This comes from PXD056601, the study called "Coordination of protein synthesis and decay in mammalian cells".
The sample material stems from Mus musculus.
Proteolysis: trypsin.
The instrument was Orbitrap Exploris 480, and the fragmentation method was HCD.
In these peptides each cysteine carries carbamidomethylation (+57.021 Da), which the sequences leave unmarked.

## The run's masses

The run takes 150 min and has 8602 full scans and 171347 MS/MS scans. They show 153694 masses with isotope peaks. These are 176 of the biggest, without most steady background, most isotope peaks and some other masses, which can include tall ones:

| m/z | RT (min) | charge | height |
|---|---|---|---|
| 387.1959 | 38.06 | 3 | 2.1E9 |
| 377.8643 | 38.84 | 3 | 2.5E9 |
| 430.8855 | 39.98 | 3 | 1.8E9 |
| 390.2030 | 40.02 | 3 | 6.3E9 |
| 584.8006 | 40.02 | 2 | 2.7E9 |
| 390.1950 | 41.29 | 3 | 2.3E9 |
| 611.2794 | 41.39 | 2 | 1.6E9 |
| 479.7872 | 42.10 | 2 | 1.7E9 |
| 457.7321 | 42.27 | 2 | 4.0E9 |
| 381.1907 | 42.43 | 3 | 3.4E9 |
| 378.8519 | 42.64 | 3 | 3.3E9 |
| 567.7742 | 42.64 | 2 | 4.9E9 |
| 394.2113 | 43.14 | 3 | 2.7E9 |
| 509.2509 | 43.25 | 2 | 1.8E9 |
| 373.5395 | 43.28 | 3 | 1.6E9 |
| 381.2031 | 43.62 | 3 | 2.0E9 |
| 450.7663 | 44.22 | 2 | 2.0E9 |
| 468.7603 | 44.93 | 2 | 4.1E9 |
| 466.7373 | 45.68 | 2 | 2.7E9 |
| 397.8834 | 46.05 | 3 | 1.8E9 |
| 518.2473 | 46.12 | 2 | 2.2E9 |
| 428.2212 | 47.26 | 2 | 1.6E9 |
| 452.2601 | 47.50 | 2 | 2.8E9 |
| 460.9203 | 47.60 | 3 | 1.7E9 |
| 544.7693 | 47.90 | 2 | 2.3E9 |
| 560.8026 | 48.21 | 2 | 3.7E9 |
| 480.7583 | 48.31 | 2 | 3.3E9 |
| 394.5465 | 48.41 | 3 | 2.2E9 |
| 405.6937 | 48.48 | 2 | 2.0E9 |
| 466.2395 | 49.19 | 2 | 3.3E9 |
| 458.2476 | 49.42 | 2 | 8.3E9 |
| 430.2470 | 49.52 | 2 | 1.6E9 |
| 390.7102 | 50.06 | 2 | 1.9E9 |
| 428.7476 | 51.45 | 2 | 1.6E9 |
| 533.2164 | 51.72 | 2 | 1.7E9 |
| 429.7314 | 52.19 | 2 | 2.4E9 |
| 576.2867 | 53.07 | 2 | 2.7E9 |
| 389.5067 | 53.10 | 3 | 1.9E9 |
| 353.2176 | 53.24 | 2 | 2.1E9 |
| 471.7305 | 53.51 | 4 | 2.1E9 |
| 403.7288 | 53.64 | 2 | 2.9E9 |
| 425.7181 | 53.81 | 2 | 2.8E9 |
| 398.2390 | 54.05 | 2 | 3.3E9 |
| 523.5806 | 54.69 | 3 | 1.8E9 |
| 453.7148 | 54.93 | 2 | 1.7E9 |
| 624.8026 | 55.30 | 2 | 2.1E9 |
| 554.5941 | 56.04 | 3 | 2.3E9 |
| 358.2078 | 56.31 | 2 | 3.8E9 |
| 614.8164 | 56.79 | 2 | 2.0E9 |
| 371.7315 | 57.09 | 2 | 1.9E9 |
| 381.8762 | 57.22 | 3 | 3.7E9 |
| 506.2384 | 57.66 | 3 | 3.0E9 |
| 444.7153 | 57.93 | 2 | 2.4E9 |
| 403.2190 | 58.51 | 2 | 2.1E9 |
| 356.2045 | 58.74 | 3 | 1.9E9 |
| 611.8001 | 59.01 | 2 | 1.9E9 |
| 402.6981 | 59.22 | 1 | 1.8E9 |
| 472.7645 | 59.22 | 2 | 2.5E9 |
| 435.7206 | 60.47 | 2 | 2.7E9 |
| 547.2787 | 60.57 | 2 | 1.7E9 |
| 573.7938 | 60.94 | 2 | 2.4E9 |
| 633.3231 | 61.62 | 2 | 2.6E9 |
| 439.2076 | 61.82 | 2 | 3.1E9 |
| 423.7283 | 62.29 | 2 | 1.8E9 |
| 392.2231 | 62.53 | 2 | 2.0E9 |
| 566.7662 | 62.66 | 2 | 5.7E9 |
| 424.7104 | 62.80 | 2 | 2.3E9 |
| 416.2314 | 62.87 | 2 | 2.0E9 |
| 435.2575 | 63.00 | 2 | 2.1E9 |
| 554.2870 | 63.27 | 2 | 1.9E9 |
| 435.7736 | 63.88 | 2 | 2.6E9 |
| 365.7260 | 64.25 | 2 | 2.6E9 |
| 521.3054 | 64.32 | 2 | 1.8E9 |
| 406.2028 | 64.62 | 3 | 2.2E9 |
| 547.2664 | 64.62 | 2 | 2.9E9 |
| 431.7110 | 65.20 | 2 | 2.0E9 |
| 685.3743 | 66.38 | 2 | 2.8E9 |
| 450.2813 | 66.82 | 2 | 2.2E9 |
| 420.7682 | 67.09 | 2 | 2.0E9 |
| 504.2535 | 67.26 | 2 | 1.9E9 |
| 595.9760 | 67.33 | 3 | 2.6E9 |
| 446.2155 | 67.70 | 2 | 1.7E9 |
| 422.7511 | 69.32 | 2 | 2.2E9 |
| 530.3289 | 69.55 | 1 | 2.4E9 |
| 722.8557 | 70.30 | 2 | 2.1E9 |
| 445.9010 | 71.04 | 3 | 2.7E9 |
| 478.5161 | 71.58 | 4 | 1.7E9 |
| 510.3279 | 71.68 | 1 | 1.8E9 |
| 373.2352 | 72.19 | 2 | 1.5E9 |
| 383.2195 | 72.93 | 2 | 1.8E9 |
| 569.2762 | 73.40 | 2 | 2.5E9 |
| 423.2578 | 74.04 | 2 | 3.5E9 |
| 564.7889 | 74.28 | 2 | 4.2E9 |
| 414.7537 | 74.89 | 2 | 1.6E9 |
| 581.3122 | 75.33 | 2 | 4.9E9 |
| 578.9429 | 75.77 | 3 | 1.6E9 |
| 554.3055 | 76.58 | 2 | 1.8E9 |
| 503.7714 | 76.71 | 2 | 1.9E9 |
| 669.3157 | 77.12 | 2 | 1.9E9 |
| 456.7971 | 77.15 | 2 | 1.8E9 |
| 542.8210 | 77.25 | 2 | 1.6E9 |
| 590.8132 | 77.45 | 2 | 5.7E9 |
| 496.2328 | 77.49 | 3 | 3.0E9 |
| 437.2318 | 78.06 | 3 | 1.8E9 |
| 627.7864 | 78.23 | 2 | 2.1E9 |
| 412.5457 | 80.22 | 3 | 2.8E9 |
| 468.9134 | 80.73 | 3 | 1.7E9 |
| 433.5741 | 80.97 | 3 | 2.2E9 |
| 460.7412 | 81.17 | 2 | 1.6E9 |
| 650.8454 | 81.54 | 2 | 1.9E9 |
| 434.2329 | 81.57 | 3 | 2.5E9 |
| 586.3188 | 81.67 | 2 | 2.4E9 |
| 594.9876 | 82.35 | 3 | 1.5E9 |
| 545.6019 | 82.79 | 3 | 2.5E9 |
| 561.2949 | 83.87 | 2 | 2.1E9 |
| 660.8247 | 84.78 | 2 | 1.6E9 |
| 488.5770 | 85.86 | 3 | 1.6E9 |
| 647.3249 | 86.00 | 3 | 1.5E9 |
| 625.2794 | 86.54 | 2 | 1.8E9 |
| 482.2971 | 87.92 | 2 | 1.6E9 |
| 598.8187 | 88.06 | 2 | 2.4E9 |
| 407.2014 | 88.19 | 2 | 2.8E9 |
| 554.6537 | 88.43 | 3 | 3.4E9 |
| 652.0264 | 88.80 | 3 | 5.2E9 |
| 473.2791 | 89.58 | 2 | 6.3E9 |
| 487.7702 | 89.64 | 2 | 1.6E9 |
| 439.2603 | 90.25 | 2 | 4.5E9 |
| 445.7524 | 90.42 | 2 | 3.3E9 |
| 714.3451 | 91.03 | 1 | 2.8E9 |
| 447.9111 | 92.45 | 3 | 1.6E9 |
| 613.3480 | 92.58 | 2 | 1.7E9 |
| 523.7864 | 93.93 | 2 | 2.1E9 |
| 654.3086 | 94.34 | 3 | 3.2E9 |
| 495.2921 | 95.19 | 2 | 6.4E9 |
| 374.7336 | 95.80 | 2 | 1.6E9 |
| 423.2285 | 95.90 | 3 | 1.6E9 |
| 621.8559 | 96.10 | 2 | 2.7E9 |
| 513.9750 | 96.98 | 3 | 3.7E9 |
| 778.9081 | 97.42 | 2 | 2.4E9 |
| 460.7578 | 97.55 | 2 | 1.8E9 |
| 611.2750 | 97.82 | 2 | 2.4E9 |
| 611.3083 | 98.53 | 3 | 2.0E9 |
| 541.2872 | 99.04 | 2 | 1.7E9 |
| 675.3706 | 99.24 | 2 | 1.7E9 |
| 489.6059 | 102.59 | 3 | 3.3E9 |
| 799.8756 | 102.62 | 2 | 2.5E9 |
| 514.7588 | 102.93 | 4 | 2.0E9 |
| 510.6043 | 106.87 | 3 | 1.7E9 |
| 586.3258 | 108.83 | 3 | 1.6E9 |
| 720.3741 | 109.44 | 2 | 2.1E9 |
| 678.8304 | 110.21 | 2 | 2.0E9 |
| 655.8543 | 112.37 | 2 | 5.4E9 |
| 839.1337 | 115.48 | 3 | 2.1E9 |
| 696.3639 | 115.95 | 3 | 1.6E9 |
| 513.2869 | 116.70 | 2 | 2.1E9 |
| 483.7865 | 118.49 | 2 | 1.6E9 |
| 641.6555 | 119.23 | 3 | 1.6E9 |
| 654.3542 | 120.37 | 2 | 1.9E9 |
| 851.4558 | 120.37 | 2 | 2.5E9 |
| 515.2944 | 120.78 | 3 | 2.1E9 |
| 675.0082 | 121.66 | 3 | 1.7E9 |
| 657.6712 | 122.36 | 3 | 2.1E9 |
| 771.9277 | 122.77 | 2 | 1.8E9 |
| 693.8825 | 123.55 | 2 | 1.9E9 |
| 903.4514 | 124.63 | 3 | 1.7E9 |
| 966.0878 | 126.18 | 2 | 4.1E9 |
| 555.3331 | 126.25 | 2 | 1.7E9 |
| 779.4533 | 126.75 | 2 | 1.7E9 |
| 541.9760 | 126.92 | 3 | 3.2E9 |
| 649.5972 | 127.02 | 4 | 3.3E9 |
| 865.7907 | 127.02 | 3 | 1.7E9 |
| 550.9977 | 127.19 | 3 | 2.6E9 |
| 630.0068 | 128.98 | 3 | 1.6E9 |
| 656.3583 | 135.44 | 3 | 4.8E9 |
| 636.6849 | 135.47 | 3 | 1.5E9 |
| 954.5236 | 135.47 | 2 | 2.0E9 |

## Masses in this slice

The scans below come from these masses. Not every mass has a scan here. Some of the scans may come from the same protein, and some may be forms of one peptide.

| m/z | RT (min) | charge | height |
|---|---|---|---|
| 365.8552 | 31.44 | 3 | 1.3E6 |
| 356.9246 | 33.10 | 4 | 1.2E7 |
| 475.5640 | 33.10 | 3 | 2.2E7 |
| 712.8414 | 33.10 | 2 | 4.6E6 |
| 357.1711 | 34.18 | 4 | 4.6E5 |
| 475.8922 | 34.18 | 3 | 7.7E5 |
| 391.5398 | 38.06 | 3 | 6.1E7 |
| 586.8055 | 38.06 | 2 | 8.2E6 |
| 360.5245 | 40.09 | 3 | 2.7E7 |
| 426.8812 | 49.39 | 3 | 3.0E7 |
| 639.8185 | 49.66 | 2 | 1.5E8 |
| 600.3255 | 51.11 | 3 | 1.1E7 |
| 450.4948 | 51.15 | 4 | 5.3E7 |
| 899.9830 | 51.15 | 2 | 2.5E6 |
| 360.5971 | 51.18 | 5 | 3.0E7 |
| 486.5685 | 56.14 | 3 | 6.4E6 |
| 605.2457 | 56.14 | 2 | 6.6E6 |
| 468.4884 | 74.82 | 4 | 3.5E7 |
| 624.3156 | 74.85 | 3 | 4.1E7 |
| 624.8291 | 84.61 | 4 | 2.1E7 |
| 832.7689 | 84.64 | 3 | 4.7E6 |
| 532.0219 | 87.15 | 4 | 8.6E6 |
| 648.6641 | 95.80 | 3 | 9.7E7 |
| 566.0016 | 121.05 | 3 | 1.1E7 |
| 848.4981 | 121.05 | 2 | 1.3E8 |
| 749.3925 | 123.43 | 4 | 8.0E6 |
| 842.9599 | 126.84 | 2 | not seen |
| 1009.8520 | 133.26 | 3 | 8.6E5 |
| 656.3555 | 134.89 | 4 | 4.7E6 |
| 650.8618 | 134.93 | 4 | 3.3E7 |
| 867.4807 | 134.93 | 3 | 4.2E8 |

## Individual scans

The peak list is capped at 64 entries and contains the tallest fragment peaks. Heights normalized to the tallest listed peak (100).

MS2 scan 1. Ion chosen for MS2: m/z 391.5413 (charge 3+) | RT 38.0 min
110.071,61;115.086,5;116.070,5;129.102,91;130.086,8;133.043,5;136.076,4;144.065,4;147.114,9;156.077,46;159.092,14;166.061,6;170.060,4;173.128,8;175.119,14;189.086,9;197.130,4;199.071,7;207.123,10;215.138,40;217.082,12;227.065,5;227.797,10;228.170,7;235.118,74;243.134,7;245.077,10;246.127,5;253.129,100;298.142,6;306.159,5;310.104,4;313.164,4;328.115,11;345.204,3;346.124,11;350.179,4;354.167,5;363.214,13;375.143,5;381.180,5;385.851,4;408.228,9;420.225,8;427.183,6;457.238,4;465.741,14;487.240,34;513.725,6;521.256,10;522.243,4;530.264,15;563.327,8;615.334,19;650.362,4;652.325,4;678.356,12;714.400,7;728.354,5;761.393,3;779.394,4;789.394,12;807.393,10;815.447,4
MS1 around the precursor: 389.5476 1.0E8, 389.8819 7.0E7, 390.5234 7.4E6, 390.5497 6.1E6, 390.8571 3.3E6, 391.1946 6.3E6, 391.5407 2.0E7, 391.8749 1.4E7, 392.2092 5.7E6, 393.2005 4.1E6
Labelled peaks: {"156.08": "y1 +H", "253.13": "y2 +P", "487.24": "y4 +PH", "615.33": "y5 +K", "714.40": "y6 +V", "815.45": "y7 +T", "408.23": "y7²⁺", "465.74": "y8²⁺ +D", "530.26": "y9²⁺ +E", "243.13": "b2 +LE", "235.12": "y2-H2O", "521.26": "y9-H2O²⁺", "215.14": "a2", "189.09": "internal DT-CO", "199.07": "internal DT-H2O", "217.08": "internal DT", "227.07": "internal ED-H2O", "228.17": "internal VK", "245.08": "internal ED", "328.12": "internal EDT-H2O", "346.12": "internal EDT", "363.21": "internal KPH", "110.07": "immonium H"}
Best candidate: LEDTVKPHPH
Estimated confidence: near certain, 99%
Other possibilities: n/a

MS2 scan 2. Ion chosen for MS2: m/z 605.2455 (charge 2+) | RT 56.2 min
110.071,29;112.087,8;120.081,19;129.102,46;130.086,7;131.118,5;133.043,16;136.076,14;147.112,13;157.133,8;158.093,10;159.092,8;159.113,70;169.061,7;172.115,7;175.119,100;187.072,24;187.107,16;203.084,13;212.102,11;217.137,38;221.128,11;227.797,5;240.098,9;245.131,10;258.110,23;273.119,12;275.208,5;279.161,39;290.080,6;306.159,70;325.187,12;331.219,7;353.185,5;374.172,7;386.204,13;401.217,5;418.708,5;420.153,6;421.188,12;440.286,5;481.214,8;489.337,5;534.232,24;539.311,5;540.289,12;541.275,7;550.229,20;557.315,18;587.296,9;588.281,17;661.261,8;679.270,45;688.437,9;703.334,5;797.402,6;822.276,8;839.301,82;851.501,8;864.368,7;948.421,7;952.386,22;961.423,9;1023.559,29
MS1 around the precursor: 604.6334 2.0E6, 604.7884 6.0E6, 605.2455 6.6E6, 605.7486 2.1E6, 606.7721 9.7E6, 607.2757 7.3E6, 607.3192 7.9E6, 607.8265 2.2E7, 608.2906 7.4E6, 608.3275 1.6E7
Labelled peaks: {"175.12": "y1 +R", "306.16": "y2 +M", "421.19": "y3 +N[Deamidated]", "550.23": "y4 +E", "679.27": "y5 +E", "839.30": "y6 +C", "420.15": "y6²⁺", "952.39": "y7 +L", "187.07": "b2 +EG", "258.11": "b3 +A", "158.09": "y1-NH3", "661.26": "y5-H2O", "822.28": "y6-NH3", "169.06": "b2-H2O", "240.10": "b3-H2O", "353.19": "b4-H2O", "290.08": "internal CE", "112.09": "immonium R-NH3", "133.04": "immonium C(cam)"}
Best candidate: EGALCEEN[Deamidated]MR
Estimated confidence: near certain, 99%
Other possibilities: n/a

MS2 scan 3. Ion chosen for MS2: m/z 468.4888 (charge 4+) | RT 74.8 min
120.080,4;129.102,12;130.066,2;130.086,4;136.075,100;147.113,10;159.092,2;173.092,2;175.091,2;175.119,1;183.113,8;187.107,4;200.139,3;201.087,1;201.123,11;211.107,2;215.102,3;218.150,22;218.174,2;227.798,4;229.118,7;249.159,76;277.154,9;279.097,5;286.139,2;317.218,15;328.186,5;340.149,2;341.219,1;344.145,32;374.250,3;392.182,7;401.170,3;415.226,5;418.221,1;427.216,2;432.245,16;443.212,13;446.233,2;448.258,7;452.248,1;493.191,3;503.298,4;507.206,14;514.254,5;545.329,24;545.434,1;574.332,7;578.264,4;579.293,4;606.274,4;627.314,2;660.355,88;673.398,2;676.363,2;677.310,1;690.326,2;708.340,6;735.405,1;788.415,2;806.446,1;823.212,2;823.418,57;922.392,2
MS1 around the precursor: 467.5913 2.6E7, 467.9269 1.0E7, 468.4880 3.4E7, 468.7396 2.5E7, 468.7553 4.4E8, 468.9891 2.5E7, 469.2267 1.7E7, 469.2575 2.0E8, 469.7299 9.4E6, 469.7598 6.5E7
Labelled peaks: {"147.11": "y1 +K", "374.25": "y3 +AR", "503.30": "y4 +E", "574.33": "y5 +A", "673.40": "y6 +V", "277.15": "b2 +YL", "129.10": "y1-H2O", "130.09": "y1-NH3", "249.16": "a2", "286.14": "internal DVA", "136.08": "immonium Y", "159.09": "immonium W"}
Best candidate: YLAEKYEWDVAEARK
Estimated confidence: near certain, 98%
Other possibilities: n/a
Looks chimeric with: LYDIDVAK (2+), giving y2 218.15, y3 317.22, b3 392.18, y4 432.25, y5 545.33, y6 660.36, y7 823.42

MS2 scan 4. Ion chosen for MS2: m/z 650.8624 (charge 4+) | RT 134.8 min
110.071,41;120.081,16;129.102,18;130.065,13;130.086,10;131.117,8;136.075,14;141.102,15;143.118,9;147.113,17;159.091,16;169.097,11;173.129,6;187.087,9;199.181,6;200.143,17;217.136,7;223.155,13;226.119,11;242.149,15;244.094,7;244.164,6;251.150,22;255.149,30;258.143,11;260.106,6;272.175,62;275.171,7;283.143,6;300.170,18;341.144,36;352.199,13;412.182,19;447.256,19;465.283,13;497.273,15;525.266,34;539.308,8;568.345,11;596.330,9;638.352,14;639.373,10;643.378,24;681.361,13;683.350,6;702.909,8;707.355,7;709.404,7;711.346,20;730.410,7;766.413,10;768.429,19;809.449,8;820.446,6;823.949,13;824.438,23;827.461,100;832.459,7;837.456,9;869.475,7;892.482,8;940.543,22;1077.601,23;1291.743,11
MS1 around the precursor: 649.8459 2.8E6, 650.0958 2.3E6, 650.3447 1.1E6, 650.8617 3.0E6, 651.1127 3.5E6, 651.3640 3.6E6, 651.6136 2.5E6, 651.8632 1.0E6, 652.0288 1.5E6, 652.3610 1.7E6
Labelled peaks: {"147.11": "y1 +K", "275.17": "y2 +Q", "447.26": "y4 +TA", "643.38": "y6 +PV", "730.41": "y7 +S", "827.46": "y8 +P", "940.54": "y9 +L", "1077.60": "y10 +H", "539.31": "y10²⁺", "1291.74": "y12 +TI", "702.91": "y13²⁺ +I", "768.43": "y14²⁺ +M", "832.46": "y15²⁺ +Q", "300.17": "b2 +WL", "711.35": "b7", "824.44": "b8 +L", "129.10": "y1-H2O", "130.09": "y1-NH3", "258.14": "y2-NH3", "809.45": "y8-H2O", "823.95": "y15-NH3²⁺", "272.18": "a2", "683.35": "a7", "141.10": "internal PA-CO", "169.10": "internal PA", "223.16": "internal IH-CO", "226.12": "internal PAG", "242.15": "internal LQ", "244.09": "internal AGD", "251.15": "internal IH", "260.11": "internal QM", "341.14": "internal PAGD", "352.20": "internal TIH", "412.18": "internal PAGDA", "465.28": "internal ITIH", "497.27": "internal PVTAQ", "525.27": "internal PAGDAL", "110.07": "immonium H", "159.09": "immonium W"}
Best candidate: WLPAGDALLQMITIHLPSPVTAQK
Estimated confidence: near certain, 99%
Other possibilities: n/a

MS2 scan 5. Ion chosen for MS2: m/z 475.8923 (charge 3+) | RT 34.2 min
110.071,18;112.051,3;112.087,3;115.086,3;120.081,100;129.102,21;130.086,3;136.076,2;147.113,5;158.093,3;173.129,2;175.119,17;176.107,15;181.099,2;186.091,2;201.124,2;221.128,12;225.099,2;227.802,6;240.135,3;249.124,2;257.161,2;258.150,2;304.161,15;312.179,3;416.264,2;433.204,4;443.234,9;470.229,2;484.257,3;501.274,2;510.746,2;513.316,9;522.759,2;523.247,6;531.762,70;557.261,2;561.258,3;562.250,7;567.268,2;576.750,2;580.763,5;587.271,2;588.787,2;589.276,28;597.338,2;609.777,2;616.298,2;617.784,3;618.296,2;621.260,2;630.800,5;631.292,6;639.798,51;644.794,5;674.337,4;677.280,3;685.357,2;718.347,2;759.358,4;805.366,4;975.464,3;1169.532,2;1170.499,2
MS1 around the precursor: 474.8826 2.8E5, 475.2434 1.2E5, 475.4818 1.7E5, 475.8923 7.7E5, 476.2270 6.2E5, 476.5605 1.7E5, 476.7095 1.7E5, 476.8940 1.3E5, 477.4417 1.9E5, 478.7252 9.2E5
Labelled peaks: {"175.12": "y1 +R", "304.16": "y2 +E", "433.20": "y3 +Q[Deamidated]", "562.25": "y4 +E", "677.28": "y5 +D", "805.37": "y6 +K", "531.76": "y8²⁺ +TR", "589.28": "y9²⁺ +D", "639.80": "y10²⁺ +T", "249.12": "b2 +FT", "158.09": "y1-NH3", "522.76": "y8-H2O²⁺", "523.25": "y8-NH3²⁺", "580.76": "y9-NH3²⁺", "630.80": "y10-H2O²⁺", "631.29": "y10-NH3²⁺", "221.13": "a2", "501.27": "internal DTRK", "112.09": "immonium R-NH3", "120.08": "immonium F"}
Best candidate: FTDTRKDEQ[Deamidated]ER
Estimated confidence: near certain, 99%
Other possibilities: n/a

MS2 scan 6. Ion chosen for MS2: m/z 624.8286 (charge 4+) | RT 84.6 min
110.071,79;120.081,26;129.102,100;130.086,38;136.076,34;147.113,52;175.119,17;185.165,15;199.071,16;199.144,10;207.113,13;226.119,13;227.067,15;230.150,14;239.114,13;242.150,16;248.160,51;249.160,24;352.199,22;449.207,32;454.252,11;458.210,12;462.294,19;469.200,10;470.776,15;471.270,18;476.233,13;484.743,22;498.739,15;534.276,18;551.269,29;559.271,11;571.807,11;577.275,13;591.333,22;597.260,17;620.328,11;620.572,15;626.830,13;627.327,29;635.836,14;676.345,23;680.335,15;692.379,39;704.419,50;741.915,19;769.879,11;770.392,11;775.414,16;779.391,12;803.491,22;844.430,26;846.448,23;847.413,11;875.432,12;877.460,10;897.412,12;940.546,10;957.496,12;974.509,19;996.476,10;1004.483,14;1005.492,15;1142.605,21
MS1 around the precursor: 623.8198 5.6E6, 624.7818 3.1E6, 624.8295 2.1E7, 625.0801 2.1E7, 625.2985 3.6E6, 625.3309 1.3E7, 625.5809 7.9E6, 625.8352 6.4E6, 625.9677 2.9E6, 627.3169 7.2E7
Labelled peaks: {"147.11": "y1 +K", "248.16": "y2 +T", "462.29": "y4 +TL", "591.33": "y5 +E", "704.42": "y6 +I", "803.49": "y7 +V", "940.55": "y8 +H", "470.78": "y8²⁺", "1142.61": "y10 +SD", "571.81": "y10²⁺", "635.84": "y11²⁺ +Q", "692.38": "y12²⁺ +L", "741.92": "y13²⁺ +V", "877.46": "y16²⁺ +GDV", "458.21": "b8²⁺", "847.41": "b15²⁺", "129.10": "y1-H2O", "130.09": "y1-NH3", "230.15": "y2-H2O", "626.83": "y11-H2O²⁺", "627.33": "y11-NH3²⁺", "227.07": "b2-H2O", "469.20": "b4-H2O", "597.26": "b5-H2O", "897.41": "b8-H2O", "449.21": "b8-H2O²⁺", "996.48": "b9-H2O", "498.74": "b9-H2O²⁺", "769.88": "b14-H2O²⁺", "620.33": "precursor-H2O⁴⁺", "620.57": "precursor-NH3⁴⁺", "199.14": "internal VV", "242.15": "internal LQ", "110.07": "immonium H"}
Best candidate: EDNKQKGDVVLQSDHVIETLTK
Estimated confidence: near certain, 99%
Other possibilities: n/a

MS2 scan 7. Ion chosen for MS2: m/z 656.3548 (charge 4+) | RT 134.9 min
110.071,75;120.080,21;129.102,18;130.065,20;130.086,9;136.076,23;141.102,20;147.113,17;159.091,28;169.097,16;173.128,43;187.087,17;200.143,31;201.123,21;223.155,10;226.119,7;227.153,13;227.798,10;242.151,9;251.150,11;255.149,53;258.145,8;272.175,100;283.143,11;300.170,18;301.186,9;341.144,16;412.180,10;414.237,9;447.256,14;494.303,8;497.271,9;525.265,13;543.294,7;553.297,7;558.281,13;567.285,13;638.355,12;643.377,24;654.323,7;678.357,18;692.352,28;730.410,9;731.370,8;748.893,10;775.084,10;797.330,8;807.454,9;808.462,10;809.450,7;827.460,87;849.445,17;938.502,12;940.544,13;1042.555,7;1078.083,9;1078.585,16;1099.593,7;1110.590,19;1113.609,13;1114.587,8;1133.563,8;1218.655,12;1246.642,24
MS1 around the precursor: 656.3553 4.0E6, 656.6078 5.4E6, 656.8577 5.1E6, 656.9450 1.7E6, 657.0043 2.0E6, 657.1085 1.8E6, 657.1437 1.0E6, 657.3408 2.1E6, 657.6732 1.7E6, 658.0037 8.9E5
Labelled peaks: {"147.11": "y1 +K", "447.26": "y4 +TAQ", "643.38": "y6 +PV", "730.41": "y7 +S", "827.46": "y8 +P", "414.24": "y8²⁺", "940.54": "y9 +L", "1078.08": "y20²⁺", "1113.61": "y21²⁺ +A", "775.08": "y22³⁺ +P", "1218.66": "y23²⁺ +L", "300.17": "b2 +WL", "129.10": "y1-H2O", "130.09": "y1-NH3", "258.15": "y2-NH3", "809.45": "y8-H2O", "938.50": "b17-NH3²⁺", "272.18": "a2", "141.10": "internal PA-CO", "169.10": "internal PA", "173.13": "internal VT-CO", "201.12": "internal VT", "223.16": "internal IH-CO", "226.12": "internal PAG", "242.15": "internal LQ", "251.15": "internal IH", "497.27": "internal PVTAQ", "553.30": "internal PSPVTA", "110.07": "immonium H", "159.09": "immonium W", "1078.59": "y20²⁺ M+1"}
Best candidate: WLPAGDALLQMITIHLPSPVTAQK plus a sodium ion in place of a proton (+21.982 Da), site not determined
Estimated confidence: toss-up, 40%
Other possibilities: n/a

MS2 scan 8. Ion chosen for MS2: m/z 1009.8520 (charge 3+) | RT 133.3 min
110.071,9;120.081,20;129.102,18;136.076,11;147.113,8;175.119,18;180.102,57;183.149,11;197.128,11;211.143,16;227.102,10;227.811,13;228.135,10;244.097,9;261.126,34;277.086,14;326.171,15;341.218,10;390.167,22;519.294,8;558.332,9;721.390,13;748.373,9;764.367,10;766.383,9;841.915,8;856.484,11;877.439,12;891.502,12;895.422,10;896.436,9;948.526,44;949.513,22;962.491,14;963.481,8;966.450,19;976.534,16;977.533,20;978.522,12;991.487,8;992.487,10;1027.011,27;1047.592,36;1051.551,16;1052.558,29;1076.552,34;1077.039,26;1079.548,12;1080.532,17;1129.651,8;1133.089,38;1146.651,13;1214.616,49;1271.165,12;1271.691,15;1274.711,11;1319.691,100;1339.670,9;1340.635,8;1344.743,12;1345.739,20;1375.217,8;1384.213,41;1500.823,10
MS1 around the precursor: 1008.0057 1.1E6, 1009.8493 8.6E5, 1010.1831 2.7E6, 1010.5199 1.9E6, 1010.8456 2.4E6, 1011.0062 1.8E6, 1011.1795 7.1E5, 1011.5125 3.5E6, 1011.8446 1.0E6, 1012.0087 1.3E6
Labelled peaks: {"175.12": "y1 +R", "558.33": "y5", "721.39": "y6 +Y", "891.50": "y8 +GI", "948.53": "y9 +G", "1047.59": "y10 +V", "1146.65": "y11 +V", "1274.71": "y12 +Q", "841.92": "y15²⁺ +CPE[Cation:Na]", "962.49": "y17²⁺ +IQ", "1027.01": "y18²⁺ +E", "1076.55": "y19²⁺ +V", "1133.09": "y20²⁺ +L", "1214.62": "y21²⁺ +Y", "1271.17": "y22²⁺ +I", "1319.69": "y23²⁺ +P", "1384.21": "y24²⁺ +E", "261.13": "b2 +LM[Oxidation]", "390.17": "b3 +E", "1129.65": "y11-NH3", "1375.22": "y24-H2O²⁺", "197.13": "b2-CH4SO", "326.17": "b3-CH4SO", "183.15": "internal PI-CO", "211.14": "internal PI", "227.10": "internal EP", "228.14": "internal QV", "277.09": "internal M[Oxidation]E", "136.08": "immonium Y"}
Best candidate: LM[Oxidation]EPIYLVEIQCPEQVVGGIYGVLNR, carrying a sodium ion in place of a proton (+21.982 Da) at an undetermined site
Estimated confidence: very likely, 90%
Other possibilities: n/a

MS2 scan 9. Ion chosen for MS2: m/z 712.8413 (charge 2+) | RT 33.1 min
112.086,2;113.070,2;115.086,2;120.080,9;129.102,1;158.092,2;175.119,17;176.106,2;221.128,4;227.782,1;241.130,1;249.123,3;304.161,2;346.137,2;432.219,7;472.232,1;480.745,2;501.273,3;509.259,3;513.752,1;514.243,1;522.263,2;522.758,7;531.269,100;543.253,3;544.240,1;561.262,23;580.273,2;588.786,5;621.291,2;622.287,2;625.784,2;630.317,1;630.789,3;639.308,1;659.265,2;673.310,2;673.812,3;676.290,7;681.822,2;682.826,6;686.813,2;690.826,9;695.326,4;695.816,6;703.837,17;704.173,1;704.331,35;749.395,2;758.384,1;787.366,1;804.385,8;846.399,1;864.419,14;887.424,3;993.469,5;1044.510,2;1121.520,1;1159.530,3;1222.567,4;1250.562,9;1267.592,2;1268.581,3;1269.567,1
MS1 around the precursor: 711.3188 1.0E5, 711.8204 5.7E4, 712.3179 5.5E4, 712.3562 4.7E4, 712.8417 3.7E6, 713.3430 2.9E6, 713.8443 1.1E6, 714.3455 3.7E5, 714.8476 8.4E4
Relative to scan 5, the neutral mass is about 0.99 Da lighter. Shared peaks include scan 5's b2, y1 and y2. Shifted by that mass, divided by the ion's charge: scan 5's y3 to 432.22, y4 to 561.26, y5 to 676.29, y6 to 804.39, y8²⁺ to 531.27.
Labelled peaks: {"175.12": "y1 +R", "304.16": "y2 +E", "432.22": "y3 +Q", "561.26": "y4 +E", "676.29": "y5 +D", "804.39": "y6 +K", "480.75": "y7²⁺ +R", "531.27": "y8²⁺ +T", "588.79": "y9²⁺ +D", "639.31": "y10²⁺ +T", "249.12": "b2 +FT", "749.40": "b6", "864.42": "b7 +D", "993.47": "b8 +E", "1121.52": "b9 +Q", "1250.56": "b10 +E", "625.78": "b10²⁺", "158.09": "y1-NH3", "543.25": "y4-H2O", "544.24": "y4-NH3", "659.27": "y5-NH3", "472.23": "y7-NH3²⁺", "1044.51": "y8-NH3", "522.26": "y8-H2O²⁺", "522.76": "y8-NH3²⁺", "1159.53": "y9-NH3", "580.27": "y9-NH3²⁺", "630.79": "y10-NH3²⁺", "346.14": "b3-H2O", "221.13": "a2", "1222.57": "a10", "703.84": "precursor-H2O²⁺", "704.33": "precursor-NH3²⁺", "112.09": "immonium R-NH3", "120.08": "immonium F"}
Best candidate: FTDTRKDEQER
Estimated confidence: near certain, 99%
Other possibilities: n/a

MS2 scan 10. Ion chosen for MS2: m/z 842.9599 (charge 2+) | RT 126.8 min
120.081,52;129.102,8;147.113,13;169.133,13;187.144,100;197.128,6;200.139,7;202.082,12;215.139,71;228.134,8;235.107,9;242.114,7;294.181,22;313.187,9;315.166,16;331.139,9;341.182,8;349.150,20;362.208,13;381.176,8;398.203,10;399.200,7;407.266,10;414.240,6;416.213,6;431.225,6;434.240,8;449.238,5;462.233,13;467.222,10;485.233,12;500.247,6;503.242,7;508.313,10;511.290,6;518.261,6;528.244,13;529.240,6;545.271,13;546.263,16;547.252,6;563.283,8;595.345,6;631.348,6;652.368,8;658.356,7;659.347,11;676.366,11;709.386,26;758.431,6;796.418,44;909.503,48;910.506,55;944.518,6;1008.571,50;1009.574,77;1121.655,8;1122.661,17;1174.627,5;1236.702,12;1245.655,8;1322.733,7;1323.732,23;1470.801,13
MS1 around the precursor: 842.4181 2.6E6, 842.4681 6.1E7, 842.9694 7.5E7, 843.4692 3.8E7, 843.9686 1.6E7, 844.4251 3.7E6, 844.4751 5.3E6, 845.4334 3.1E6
Labelled peaks: nothing assigned
Best candidate: unassigned

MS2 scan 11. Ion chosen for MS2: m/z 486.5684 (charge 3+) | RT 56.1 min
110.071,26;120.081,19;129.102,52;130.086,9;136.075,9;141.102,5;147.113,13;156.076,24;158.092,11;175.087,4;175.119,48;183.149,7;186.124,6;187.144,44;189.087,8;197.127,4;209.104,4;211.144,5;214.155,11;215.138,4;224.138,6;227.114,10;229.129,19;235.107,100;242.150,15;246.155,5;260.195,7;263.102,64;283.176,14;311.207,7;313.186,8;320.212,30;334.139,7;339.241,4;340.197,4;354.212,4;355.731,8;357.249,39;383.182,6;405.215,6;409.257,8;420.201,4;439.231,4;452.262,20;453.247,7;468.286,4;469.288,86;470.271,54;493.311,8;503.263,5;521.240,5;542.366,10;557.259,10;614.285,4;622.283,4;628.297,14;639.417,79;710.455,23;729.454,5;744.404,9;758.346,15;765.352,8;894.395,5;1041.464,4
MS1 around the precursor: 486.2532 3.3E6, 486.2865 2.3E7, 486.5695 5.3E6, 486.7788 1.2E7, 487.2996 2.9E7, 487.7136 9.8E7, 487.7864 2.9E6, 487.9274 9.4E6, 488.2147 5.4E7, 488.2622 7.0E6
Labelled peaks: {"175.12": "y1 +R", "420.20": "y3 +NM", "557.26": "y4 +H", "628.30": "y5 +A", "765.35": "y6 +H", "383.18": "y6²⁺", "894.40": "y7 +E", "1041.46": "y8 +F", "521.24": "y8²⁺", "622.28": "y10²⁺ +TT", "215.14": "b2 +TI", "158.09": "y1-NH3", "197.13": "b2-H2O", "187.14": "a2", "110.07": "immonium H", "120.08": "immonium F"}
Best candidate: TITTFEHAHNMR
Estimated confidence: near certain, 98%
Other possibilities: n/a

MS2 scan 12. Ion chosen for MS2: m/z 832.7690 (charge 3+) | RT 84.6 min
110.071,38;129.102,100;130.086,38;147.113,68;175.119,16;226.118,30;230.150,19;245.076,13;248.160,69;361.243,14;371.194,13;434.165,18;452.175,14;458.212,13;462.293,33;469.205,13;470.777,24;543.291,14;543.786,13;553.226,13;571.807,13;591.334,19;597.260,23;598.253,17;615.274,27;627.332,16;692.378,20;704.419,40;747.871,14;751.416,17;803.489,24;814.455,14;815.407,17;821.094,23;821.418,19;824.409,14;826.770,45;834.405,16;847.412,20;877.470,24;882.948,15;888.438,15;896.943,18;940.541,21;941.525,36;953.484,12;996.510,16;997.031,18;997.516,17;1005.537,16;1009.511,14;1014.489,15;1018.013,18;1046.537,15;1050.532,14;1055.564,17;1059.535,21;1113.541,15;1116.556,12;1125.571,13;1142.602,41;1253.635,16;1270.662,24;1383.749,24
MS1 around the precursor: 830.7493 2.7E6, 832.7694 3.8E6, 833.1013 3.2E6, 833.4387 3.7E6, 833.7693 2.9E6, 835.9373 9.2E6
Same neutral mass as scan 6, at another charge and at about the same time. The peaks in common include that scan's y6, y7, y8, y8²⁺, y10, y10²⁺, y12²⁺ and y16²⁺.
Labelled peaks: {"147.11": "y1 +K", "248.16": "y2 +T", "361.24": "y3 +L", "462.29": "y4 +T", "591.33": "y5 +E", "704.42": "y6 +I", "803.49": "y7 +V", "940.54": "y8 +H", "470.78": "y8²⁺", "1055.56": "y9 +D", "1142.60": "y10 +S", "571.81": "y10²⁺", "1270.66": "y11 +Q", "1383.75": "y12 +L", "692.38": "y12²⁺", "877.47": "y16²⁺", "941.53": "y17²⁺ +K", "1005.54": "y18²⁺ +Q", "751.42": "y20³⁺ +NK", "245.08": "b2 +ED", "615.27": "b5 +NKQ", "458.21": "b8²⁺ +KGD", "1014.49": "b9 +V", "1113.54": "b10 +V", "847.41": "b15²⁺", "896.94": "b16²⁺ +V", "953.48": "b17²⁺ +I", "1018.01": "b18²⁺ +E", "129.10": "y1-H2O", "130.09": "y1-NH3", "230.15": "y2-H2O", "1125.57": "y10-NH3", "1253.64": "y11-NH3", "997.03": "y18-NH3²⁺", "469.21": "b4-H2O", "597.26": "b5-H2O", "598.25": "b5-NH3", "888.44": "b16-NH3²⁺", "1059.54": "b19-H2O²⁺", "1116.56": "b20-NH3²⁺", "826.77": "precursor-H2O³⁺", "371.19": "internal GDVV", "110.07": "immonium H"}
Best candidate: EDNKQKGDVVLQSDHVIETLTK
Estimated confidence: near certain, 99%
Other possibilities: n/a

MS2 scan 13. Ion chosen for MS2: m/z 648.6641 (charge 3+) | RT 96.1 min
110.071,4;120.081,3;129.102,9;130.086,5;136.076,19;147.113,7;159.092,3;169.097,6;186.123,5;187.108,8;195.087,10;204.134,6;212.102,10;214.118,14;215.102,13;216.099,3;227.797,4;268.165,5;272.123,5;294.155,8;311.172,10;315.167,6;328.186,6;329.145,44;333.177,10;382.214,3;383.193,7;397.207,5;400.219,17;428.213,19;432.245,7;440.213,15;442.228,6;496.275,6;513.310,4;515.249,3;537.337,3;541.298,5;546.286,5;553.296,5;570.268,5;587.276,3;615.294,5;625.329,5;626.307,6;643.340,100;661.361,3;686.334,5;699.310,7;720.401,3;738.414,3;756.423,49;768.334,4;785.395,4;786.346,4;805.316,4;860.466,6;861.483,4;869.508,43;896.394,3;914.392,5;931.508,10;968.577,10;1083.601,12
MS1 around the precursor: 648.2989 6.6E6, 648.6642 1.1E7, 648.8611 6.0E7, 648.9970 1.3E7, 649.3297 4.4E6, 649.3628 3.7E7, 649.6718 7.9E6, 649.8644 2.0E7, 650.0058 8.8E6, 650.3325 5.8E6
Labelled peaks: {"147.11": "y1 +K", "720.40": "y6", "860.47": "y8 +GT[Dehydrated]", "931.51": "y9 +A", "195.09": "b2 +GH", "294.16": "b3 +V", "570.27": "b5 +FE", "699.31": "b6 +E", "786.35": "b7 +S", "914.39": "b8 +Q", "129.10": "y1-H2O", "130.09": "y1-NH3", "768.33": "b7-H2O", "896.39": "b8-H2O", "110.07": "immonium H", "120.08": "immonium F"}
Best candidate: GHVFEESQVAGT[Dehydrated]PMFVVK
Estimated confidence: long shot, 35%
Other possibilities: n/a

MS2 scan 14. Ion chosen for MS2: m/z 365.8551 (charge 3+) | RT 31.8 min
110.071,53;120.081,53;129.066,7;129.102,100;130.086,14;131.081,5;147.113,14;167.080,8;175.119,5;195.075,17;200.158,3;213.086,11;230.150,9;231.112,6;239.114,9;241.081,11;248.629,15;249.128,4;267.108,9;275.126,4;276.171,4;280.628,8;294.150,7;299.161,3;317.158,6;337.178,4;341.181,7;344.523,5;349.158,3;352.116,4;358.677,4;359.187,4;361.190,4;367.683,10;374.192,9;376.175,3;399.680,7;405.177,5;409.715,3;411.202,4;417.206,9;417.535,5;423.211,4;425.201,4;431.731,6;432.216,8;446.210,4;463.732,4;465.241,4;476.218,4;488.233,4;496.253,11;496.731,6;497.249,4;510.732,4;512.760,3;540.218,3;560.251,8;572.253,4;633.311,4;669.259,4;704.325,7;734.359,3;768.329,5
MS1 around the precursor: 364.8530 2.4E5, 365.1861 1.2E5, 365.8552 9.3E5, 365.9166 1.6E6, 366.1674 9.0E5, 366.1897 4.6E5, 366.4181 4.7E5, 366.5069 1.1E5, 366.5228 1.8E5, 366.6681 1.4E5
Labelled peaks: {"147.11": "y1 +K", "294.15": "y2 +M[Oxidation]", "540.22": "y4 +DM", "669.26": "y5 +E", "768.33": "y6 +V", "512.76": "y8²⁺ +KK", "129.10": "y1-H2O", "130.09": "y1-NH3", "230.15": "y2-CH4SO", "361.19": "y3-CH4SO", "476.22": "y4-CH4SO", "704.33": "y6-CH4SO", "344.52": "precursor-CH4SO³⁺"}
Best candidate: AKKVEDMM[Oxidation]K
Estimated confidence: likely, 75%
Other possibilities: AKKVEDM[Oxidation]MK (long shot, 15%)
The fragments leave the site open.

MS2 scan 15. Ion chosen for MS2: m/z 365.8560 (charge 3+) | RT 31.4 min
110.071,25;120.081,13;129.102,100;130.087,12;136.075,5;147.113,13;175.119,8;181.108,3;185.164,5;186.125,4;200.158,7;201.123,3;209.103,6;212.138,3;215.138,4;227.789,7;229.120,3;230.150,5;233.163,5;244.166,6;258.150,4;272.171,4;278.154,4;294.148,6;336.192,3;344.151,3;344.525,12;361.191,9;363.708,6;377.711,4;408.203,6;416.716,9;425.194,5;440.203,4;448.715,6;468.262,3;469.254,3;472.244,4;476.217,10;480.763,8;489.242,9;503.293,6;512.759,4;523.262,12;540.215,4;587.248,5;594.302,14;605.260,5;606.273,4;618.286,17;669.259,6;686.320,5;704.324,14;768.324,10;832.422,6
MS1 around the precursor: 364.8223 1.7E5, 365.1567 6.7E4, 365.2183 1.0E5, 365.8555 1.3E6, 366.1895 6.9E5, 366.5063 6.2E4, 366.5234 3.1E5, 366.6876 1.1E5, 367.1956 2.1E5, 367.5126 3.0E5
Labelled peaks: {"147.11": "y1 +K", "278.15": "y2 +M", "425.19": "y3 +M[Oxidation]", "540.22": "y4 +D", "669.26": "y5 +E", "768.32": "y6 +V", "448.72": "y7²⁺ +K", "512.76": "y8²⁺ +K", "336.19": "b6²⁺", "129.10": "y1-H2O", "130.09": "y1-NH3", "361.19": "y3-CH4SO", "476.22": "y4-CH4SO", "605.26": "y5-CH4SO", "704.32": "y6-CH4SO", "832.42": "y7-CH4SO", "416.72": "y7-CH4SO²⁺", "440.20": "y7-NH3²⁺", "480.76": "y8-CH4SO²⁺", "344.53": "precursor-CH4SO³⁺"}
Best candidate: AKKVEDM[Oxidation]MK
Estimated confidence: toss-up, 55%
Other possibilities: AKKVEDMM[Oxidation]K (toss-up, 45%)
The fragments leave the site open.

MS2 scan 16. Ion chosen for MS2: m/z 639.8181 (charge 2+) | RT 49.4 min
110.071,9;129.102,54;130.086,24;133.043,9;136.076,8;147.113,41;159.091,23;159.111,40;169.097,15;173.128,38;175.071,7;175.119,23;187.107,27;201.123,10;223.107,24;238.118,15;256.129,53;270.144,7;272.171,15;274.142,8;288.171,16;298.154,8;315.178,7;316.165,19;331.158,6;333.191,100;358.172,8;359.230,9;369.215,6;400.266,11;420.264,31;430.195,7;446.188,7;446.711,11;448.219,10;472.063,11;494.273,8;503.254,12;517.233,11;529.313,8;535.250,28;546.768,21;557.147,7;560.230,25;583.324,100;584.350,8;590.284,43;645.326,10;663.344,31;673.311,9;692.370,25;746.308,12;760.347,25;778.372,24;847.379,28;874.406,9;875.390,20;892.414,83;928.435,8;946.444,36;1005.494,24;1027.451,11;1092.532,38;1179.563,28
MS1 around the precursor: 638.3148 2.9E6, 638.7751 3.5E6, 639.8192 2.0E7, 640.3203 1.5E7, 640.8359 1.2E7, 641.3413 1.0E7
Labelled peaks: {"147.11": "y1 +K", "333.19": "y2 +W", "448.22": "y3 +D", "535.25": "y4 +S", "663.34": "y5 +K", "778.37": "y6 +D", "892.41": "y7 +N", "446.71": "y7²⁺", "1005.49": "y8 +I", "503.25": "y8²⁺", "1092.53": "y9 +S", "546.77": "y9²⁺", "1179.56": "y10 +S", "590.28": "y10²⁺", "187.11": "b2 +VS", "274.14": "b3 +S", "946.44": "b9", "129.10": "y1-H2O", "130.09": "y1-NH3", "316.17": "y2-NH3", "874.41": "y7-H2O", "875.39": "y7-NH3", "169.10": "b2-H2O", "256.13": "b3-H2O", "369.22": "b4-H2O", "928.44": "b9-H2O", "159.11": "a2", "173.13": "internal SI-CO", "175.07": "internal SS", "201.12": "internal SI", "331.16": "internal DKS", "358.17": "internal NDK", "430.20": "internal SIND", "446.19": "internal DKSD", "159.09": "immonium W"}
Best candidate: VSSINDKSDWK
Estimated confidence: near certain, 99%
Other possibilities: n/a

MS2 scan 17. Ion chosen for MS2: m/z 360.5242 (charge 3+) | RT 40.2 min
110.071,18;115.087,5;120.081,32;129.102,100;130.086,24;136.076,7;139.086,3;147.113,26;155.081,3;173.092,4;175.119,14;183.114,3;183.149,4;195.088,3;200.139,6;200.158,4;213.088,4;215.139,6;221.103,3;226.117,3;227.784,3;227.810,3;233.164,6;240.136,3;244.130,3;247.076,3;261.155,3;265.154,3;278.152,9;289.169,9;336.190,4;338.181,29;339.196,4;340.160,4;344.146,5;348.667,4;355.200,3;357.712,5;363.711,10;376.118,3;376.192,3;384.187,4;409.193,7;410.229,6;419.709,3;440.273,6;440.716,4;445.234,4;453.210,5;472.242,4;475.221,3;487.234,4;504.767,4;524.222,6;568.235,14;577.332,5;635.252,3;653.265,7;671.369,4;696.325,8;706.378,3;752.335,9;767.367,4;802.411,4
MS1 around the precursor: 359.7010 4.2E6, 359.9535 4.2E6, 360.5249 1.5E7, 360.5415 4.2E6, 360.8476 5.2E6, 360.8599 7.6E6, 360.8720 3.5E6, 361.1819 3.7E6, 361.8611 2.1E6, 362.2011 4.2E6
Labelled peaks: {"147.11": "y1 +K", "278.15": "y2 +M", "409.19": "y3 +M", "524.22": "y4 +D", "653.27": "y5 +E", "752.34": "y6 +V", "440.72": "y7²⁺ +K", "504.77": "y8²⁺ +K", "200.14": "b2 +AK", "671.37": "b6", "336.19": "b6²⁺", "802.41": "b7 +M", "129.10": "y1-H2O", "130.09": "y1-NH3", "635.25": "y5-H2O", "183.11": "b2-NH3", "344.15": "internal VED", "376.12": "internal EDM", "472.24": "internal KVED"}
Best candidate: AKKVEDMMK
Estimated confidence: near certain, 99%
Other possibilities: n/a

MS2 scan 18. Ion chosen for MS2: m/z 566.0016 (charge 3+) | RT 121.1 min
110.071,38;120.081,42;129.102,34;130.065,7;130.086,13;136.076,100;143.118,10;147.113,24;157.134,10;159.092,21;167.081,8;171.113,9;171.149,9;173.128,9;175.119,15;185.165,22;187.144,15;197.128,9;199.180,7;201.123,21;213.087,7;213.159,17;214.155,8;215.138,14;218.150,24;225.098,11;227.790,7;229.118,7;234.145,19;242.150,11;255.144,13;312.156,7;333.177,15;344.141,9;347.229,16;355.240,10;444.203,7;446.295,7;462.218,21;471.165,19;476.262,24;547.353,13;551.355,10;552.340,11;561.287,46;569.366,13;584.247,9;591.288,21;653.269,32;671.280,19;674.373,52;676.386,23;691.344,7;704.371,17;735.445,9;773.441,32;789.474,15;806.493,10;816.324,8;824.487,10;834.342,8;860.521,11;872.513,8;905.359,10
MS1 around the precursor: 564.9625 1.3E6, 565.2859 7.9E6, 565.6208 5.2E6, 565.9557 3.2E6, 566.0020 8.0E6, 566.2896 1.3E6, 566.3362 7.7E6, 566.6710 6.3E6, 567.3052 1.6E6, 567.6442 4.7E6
Labelled peaks: {"147.11": "y1 +K", "218.15": "y2 +A", "333.18": "y3 +D", "462.22": "y4 +E", "561.29": "y5 +V", "674.37": "y6 +I", "773.44": "y7 +V", "872.51": "y8 +V", "242.15": "b2 +QL", "569.37": "b5 +LLT", "824.49": "b8 +PSA", "129.10": "y1-H2O", "130.09": "y1-NH3", "201.12": "y2-NH3", "551.36": "b5-H2O", "552.34": "b5-NH3", "735.45": "b7-H2O", "214.16": "a2"}
Best candidate: QLLLTPSAVVIVEDAK
Estimated confidence: near certain, 99%
Other possibilities: n/a

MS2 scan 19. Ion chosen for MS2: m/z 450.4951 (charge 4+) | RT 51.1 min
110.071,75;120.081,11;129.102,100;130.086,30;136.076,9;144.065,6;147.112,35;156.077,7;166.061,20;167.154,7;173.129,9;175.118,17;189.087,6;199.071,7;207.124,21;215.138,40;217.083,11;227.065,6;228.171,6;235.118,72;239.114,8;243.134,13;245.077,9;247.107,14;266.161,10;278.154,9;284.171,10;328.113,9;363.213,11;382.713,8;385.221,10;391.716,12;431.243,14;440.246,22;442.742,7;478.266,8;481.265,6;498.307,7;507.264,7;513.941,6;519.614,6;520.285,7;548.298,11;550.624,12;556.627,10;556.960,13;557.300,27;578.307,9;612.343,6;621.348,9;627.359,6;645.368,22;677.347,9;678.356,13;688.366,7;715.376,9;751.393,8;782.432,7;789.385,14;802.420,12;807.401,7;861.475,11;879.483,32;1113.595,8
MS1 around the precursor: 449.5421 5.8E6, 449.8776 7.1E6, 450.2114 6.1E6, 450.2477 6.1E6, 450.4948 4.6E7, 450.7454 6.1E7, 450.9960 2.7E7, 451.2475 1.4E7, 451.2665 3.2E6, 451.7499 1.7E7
Compared with scan 1, the neutral mass is about 626.35 Da heavier. The peaks in common include that scan's b2. Moved by the same mass: that scan's y1 to 782.43 (y6 here), y2 to 879.48 (y7 here), y4 to 1113.60 (y9 here).
Labelled peaks: {"147.11": "y1 +K", "284.17": "y2 +H", "385.22": "y3 +T", "498.31": "y4 +L", "645.37": "y5 +F", "782.43": "y6 +H", "391.72": "y6²⁺", "879.48": "y7 +P", "440.25": "y7²⁺", "1113.60": "y9 +PH", "557.30": "y9²⁺", "621.35": "y10²⁺ +K", "519.61": "y13³⁺ +DTV", "243.13": "b2 +LE", "129.10": "y1-H2O", "130.09": "y1-NH3", "266.16": "y2-H2O", "627.36": "y5-H2O", "382.71": "y6-H2O²⁺", "861.48": "y7-H2O", "431.24": "y7-H2O²⁺", "548.30": "y9-H2O²⁺", "612.34": "y10-H2O²⁺", "215.14": "a2", "189.09": "internal DT-CO", "199.07": "internal DT-H2O", "207.12": "internal PH-CO", "217.08": "internal DT", "227.07": "internal ED-H2O", "228.17": "internal VK", "235.12": "internal PH", "239.11": "internal TH", "245.08": "internal ED", "363.21": "internal KPH", "110.07": "immonium H", "120.08": "immonium F"}
Best candidate: LEDTVKPHPHFLTHK
Estimated confidence: near certain, 99%
Other possibilities: n/a

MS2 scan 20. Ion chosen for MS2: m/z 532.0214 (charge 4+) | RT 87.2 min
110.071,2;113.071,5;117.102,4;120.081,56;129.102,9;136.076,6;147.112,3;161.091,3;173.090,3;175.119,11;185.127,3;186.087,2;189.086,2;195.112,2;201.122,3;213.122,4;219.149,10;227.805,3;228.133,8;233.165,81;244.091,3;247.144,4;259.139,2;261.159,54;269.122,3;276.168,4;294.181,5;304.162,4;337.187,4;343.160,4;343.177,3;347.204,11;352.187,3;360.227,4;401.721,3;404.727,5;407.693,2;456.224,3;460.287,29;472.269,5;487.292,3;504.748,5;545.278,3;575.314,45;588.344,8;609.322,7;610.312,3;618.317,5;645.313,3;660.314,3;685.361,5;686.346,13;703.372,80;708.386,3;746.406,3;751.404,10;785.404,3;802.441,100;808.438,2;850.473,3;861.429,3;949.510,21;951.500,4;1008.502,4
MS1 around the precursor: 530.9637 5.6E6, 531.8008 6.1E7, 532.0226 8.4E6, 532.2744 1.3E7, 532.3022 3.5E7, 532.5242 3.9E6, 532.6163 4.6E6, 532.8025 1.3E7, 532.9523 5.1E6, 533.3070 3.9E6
Labelled peaks: {"175.12": "y1 +R", "618.32": "y6", "746.41": "y7 +K", "861.43": "y8 +D", "545.28": "y10²⁺ +DI", "645.31": "y12²⁺ +AE", "685.36": "y19³⁺", "472.27": "b4", "120.08": "immonium F"}
Best candidate: ARPFPD[Dehydrated]GLAEDIDKGEVSAR
Estimated confidence: long shot, 30%
Other possibilities: n/a

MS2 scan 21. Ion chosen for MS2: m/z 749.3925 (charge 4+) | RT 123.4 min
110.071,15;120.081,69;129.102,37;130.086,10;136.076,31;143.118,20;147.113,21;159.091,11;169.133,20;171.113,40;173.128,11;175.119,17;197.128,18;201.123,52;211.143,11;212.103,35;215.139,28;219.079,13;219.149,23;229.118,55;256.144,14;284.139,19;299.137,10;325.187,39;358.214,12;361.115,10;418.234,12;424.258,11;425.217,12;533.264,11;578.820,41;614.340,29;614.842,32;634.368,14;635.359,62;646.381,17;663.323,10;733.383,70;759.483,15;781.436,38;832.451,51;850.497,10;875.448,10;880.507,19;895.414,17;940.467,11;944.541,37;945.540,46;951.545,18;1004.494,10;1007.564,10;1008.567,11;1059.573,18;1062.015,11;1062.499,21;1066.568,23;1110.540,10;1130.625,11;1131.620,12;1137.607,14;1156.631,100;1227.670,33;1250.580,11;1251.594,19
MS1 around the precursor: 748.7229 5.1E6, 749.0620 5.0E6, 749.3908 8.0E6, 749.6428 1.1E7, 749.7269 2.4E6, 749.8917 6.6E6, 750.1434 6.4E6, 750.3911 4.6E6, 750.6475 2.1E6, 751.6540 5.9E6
Labelled peaks: {"147.11": "y1 +K", "875.45": "y15²⁺", "1004.49": "y17²⁺ +EE", "1062.02": "y18²⁺ +D", "646.38": "b6", "759.48": "b7 +I", "129.10": "y1-H2O", "130.09": "y1-NH3", "1227.67": "b11-H2O", "614.34": "b11-H2O²⁺", "120.08": "immonium F", "614.84": "b11-H2O²⁺ M+1"}
Best candidate: FKGIISILDEECLRPGEATDLTFLEK
Estimated confidence: toss-up, 60%
Other possibilities: n/a

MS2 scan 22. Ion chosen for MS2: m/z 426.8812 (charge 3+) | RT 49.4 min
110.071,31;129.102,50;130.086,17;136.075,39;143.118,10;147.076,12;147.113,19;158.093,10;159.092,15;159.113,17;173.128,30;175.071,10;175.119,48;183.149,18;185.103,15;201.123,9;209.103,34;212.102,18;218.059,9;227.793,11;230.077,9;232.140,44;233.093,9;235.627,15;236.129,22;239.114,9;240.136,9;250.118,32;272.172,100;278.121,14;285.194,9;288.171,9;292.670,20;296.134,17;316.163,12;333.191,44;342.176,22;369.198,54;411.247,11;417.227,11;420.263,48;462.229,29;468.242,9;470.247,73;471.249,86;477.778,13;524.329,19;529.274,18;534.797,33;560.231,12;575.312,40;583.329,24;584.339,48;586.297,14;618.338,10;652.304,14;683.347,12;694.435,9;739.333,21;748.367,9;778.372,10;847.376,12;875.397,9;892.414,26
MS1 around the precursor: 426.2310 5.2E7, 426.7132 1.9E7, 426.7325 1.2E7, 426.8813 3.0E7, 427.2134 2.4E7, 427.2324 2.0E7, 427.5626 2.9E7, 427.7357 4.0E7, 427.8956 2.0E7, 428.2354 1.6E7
The same neutral mass as scan 16, at another charge and at about the same time. Shared peaks include that scan's y1, y2, y6 and y7.
Labelled peaks: {"147.11": "y1 +K", "333.19": "y2 +W", "778.37": "y6", "892.41": "y7 +N", "129.10": "y1-H2O", "130.09": "y1-NH3", "316.16": "y2-NH3", "875.40": "y7-NH3", "159.11": "a2", "159.09": "immonium W"}
Best candidate: VSSINDKSDWK
Estimated confidence: very likely, 90%
Other possibilities: n/a

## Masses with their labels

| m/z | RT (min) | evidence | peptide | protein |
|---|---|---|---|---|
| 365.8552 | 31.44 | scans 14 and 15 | AKKVEDMM[Oxidation]K (site uncertain) | Eef2 |
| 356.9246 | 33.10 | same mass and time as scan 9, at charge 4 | FTDTRKDEQER | Eef2 |
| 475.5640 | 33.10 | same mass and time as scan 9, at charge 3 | FTDTRKDEQER | Eef2 |
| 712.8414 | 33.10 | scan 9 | FTDTRKDEQER | Eef2 |
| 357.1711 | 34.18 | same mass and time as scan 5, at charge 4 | FTDTRKDEQ[Deamidated]ER | Eef2 |
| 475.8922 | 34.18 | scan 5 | FTDTRKDEQ[Deamidated]ER | Eef2 |
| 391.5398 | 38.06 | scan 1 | LEDTVKPHPH | Myo1c |
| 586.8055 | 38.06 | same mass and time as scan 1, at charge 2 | LEDTVKPHPH | Myo1c |
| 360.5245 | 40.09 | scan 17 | AKKVEDMMK | Eef2 |
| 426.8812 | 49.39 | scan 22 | VSSINDKSDWK | Myo1c |
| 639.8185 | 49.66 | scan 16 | VSSINDKSDWK | Myo1c |
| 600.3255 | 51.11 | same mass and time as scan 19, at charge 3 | LEDTVKPHPHFLTHK | Myo1c |
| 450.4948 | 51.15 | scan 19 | LEDTVKPHPHFLTHK | Myo1c |
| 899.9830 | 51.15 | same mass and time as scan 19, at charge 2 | LEDTVKPHPHFLTHK | Myo1c |
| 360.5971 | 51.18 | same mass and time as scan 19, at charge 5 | LEDTVKPHPHFLTHK | Myo1c |
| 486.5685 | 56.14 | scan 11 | TITTFEHAHNMR | Eef2 |
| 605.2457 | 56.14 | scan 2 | EGALCEEN[Deamidated]MR | Eef2 |
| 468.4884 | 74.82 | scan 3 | YLAEKYEWDVAEARK | Eef2 |
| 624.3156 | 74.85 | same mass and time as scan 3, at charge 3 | YLAEKYEWDVAEARK | Eef2 |
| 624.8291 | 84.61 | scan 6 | EDNKQKGDVVLQSDHVIETLTK | Myo1c |
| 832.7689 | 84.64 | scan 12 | EDNKQKGDVVLQSDHVIETLTK | Myo1c |
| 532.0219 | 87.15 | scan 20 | ARPFPD[Dehydrated]GLAEDIDKGEVSAR (only a guess) | Eef2, if the peptide is right |
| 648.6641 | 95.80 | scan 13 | GHVFEESQVAGT[Dehydrated]PMFVVK (only a guess) | Eef2, if the peptide is right |
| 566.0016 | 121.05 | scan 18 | QLLLTPSAVVIVEDAK | Myo1c |
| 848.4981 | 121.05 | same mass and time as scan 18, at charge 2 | QLLLTPSAVVIVEDAK | Myo1c |
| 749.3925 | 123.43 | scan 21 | FKGIISILDEECLRPGEATDLTFLEK (uncertain) | Myo1c, if the peptide is right |
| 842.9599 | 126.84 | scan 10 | no label | - |
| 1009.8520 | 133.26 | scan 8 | LM[Oxidation]EPIYLVEIQCPEQVVGGIYGVLNR and a sodium ion in place of a proton (+21.982 Da), position not fixed by the fragments | Eef2 |
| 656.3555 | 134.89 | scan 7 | WLPAGDALLQMITIHLPSPVTAQK with a sodium ion in place of a proton (+21.982 Da) (unlocalised) (only a guess) | Eef2, if the peptide is right |
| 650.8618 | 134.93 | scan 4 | WLPAGDALLQMITIHLPSPVTAQK | Eef2 |
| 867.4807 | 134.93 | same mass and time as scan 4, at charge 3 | WLPAGDALLQMITIHLPSPVTAQK | Eef2 |

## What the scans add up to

- Scans 1, 6, 12, 16, 18, 19 and 22: 5 peptides of Unconventional myosin-Ic (Myo1c, Q9WTI7). These scans cover residues 275-285, 513-527, 939-954 and 984-1005 of its 1063 residues. Scan 21 may belong here too.
- Scans 2, 3, 4, 5, 8, 9, 11, 14, 15 and 17: 7 peptides of Elongation factor 2 (Eef2, P58252). These scans cover residues 56-66, 250-258, 343-366, 484-495, 634-648, 689-698 and 740-765 of its 858 residues. Scans 7, 13 and 20 may belong here too.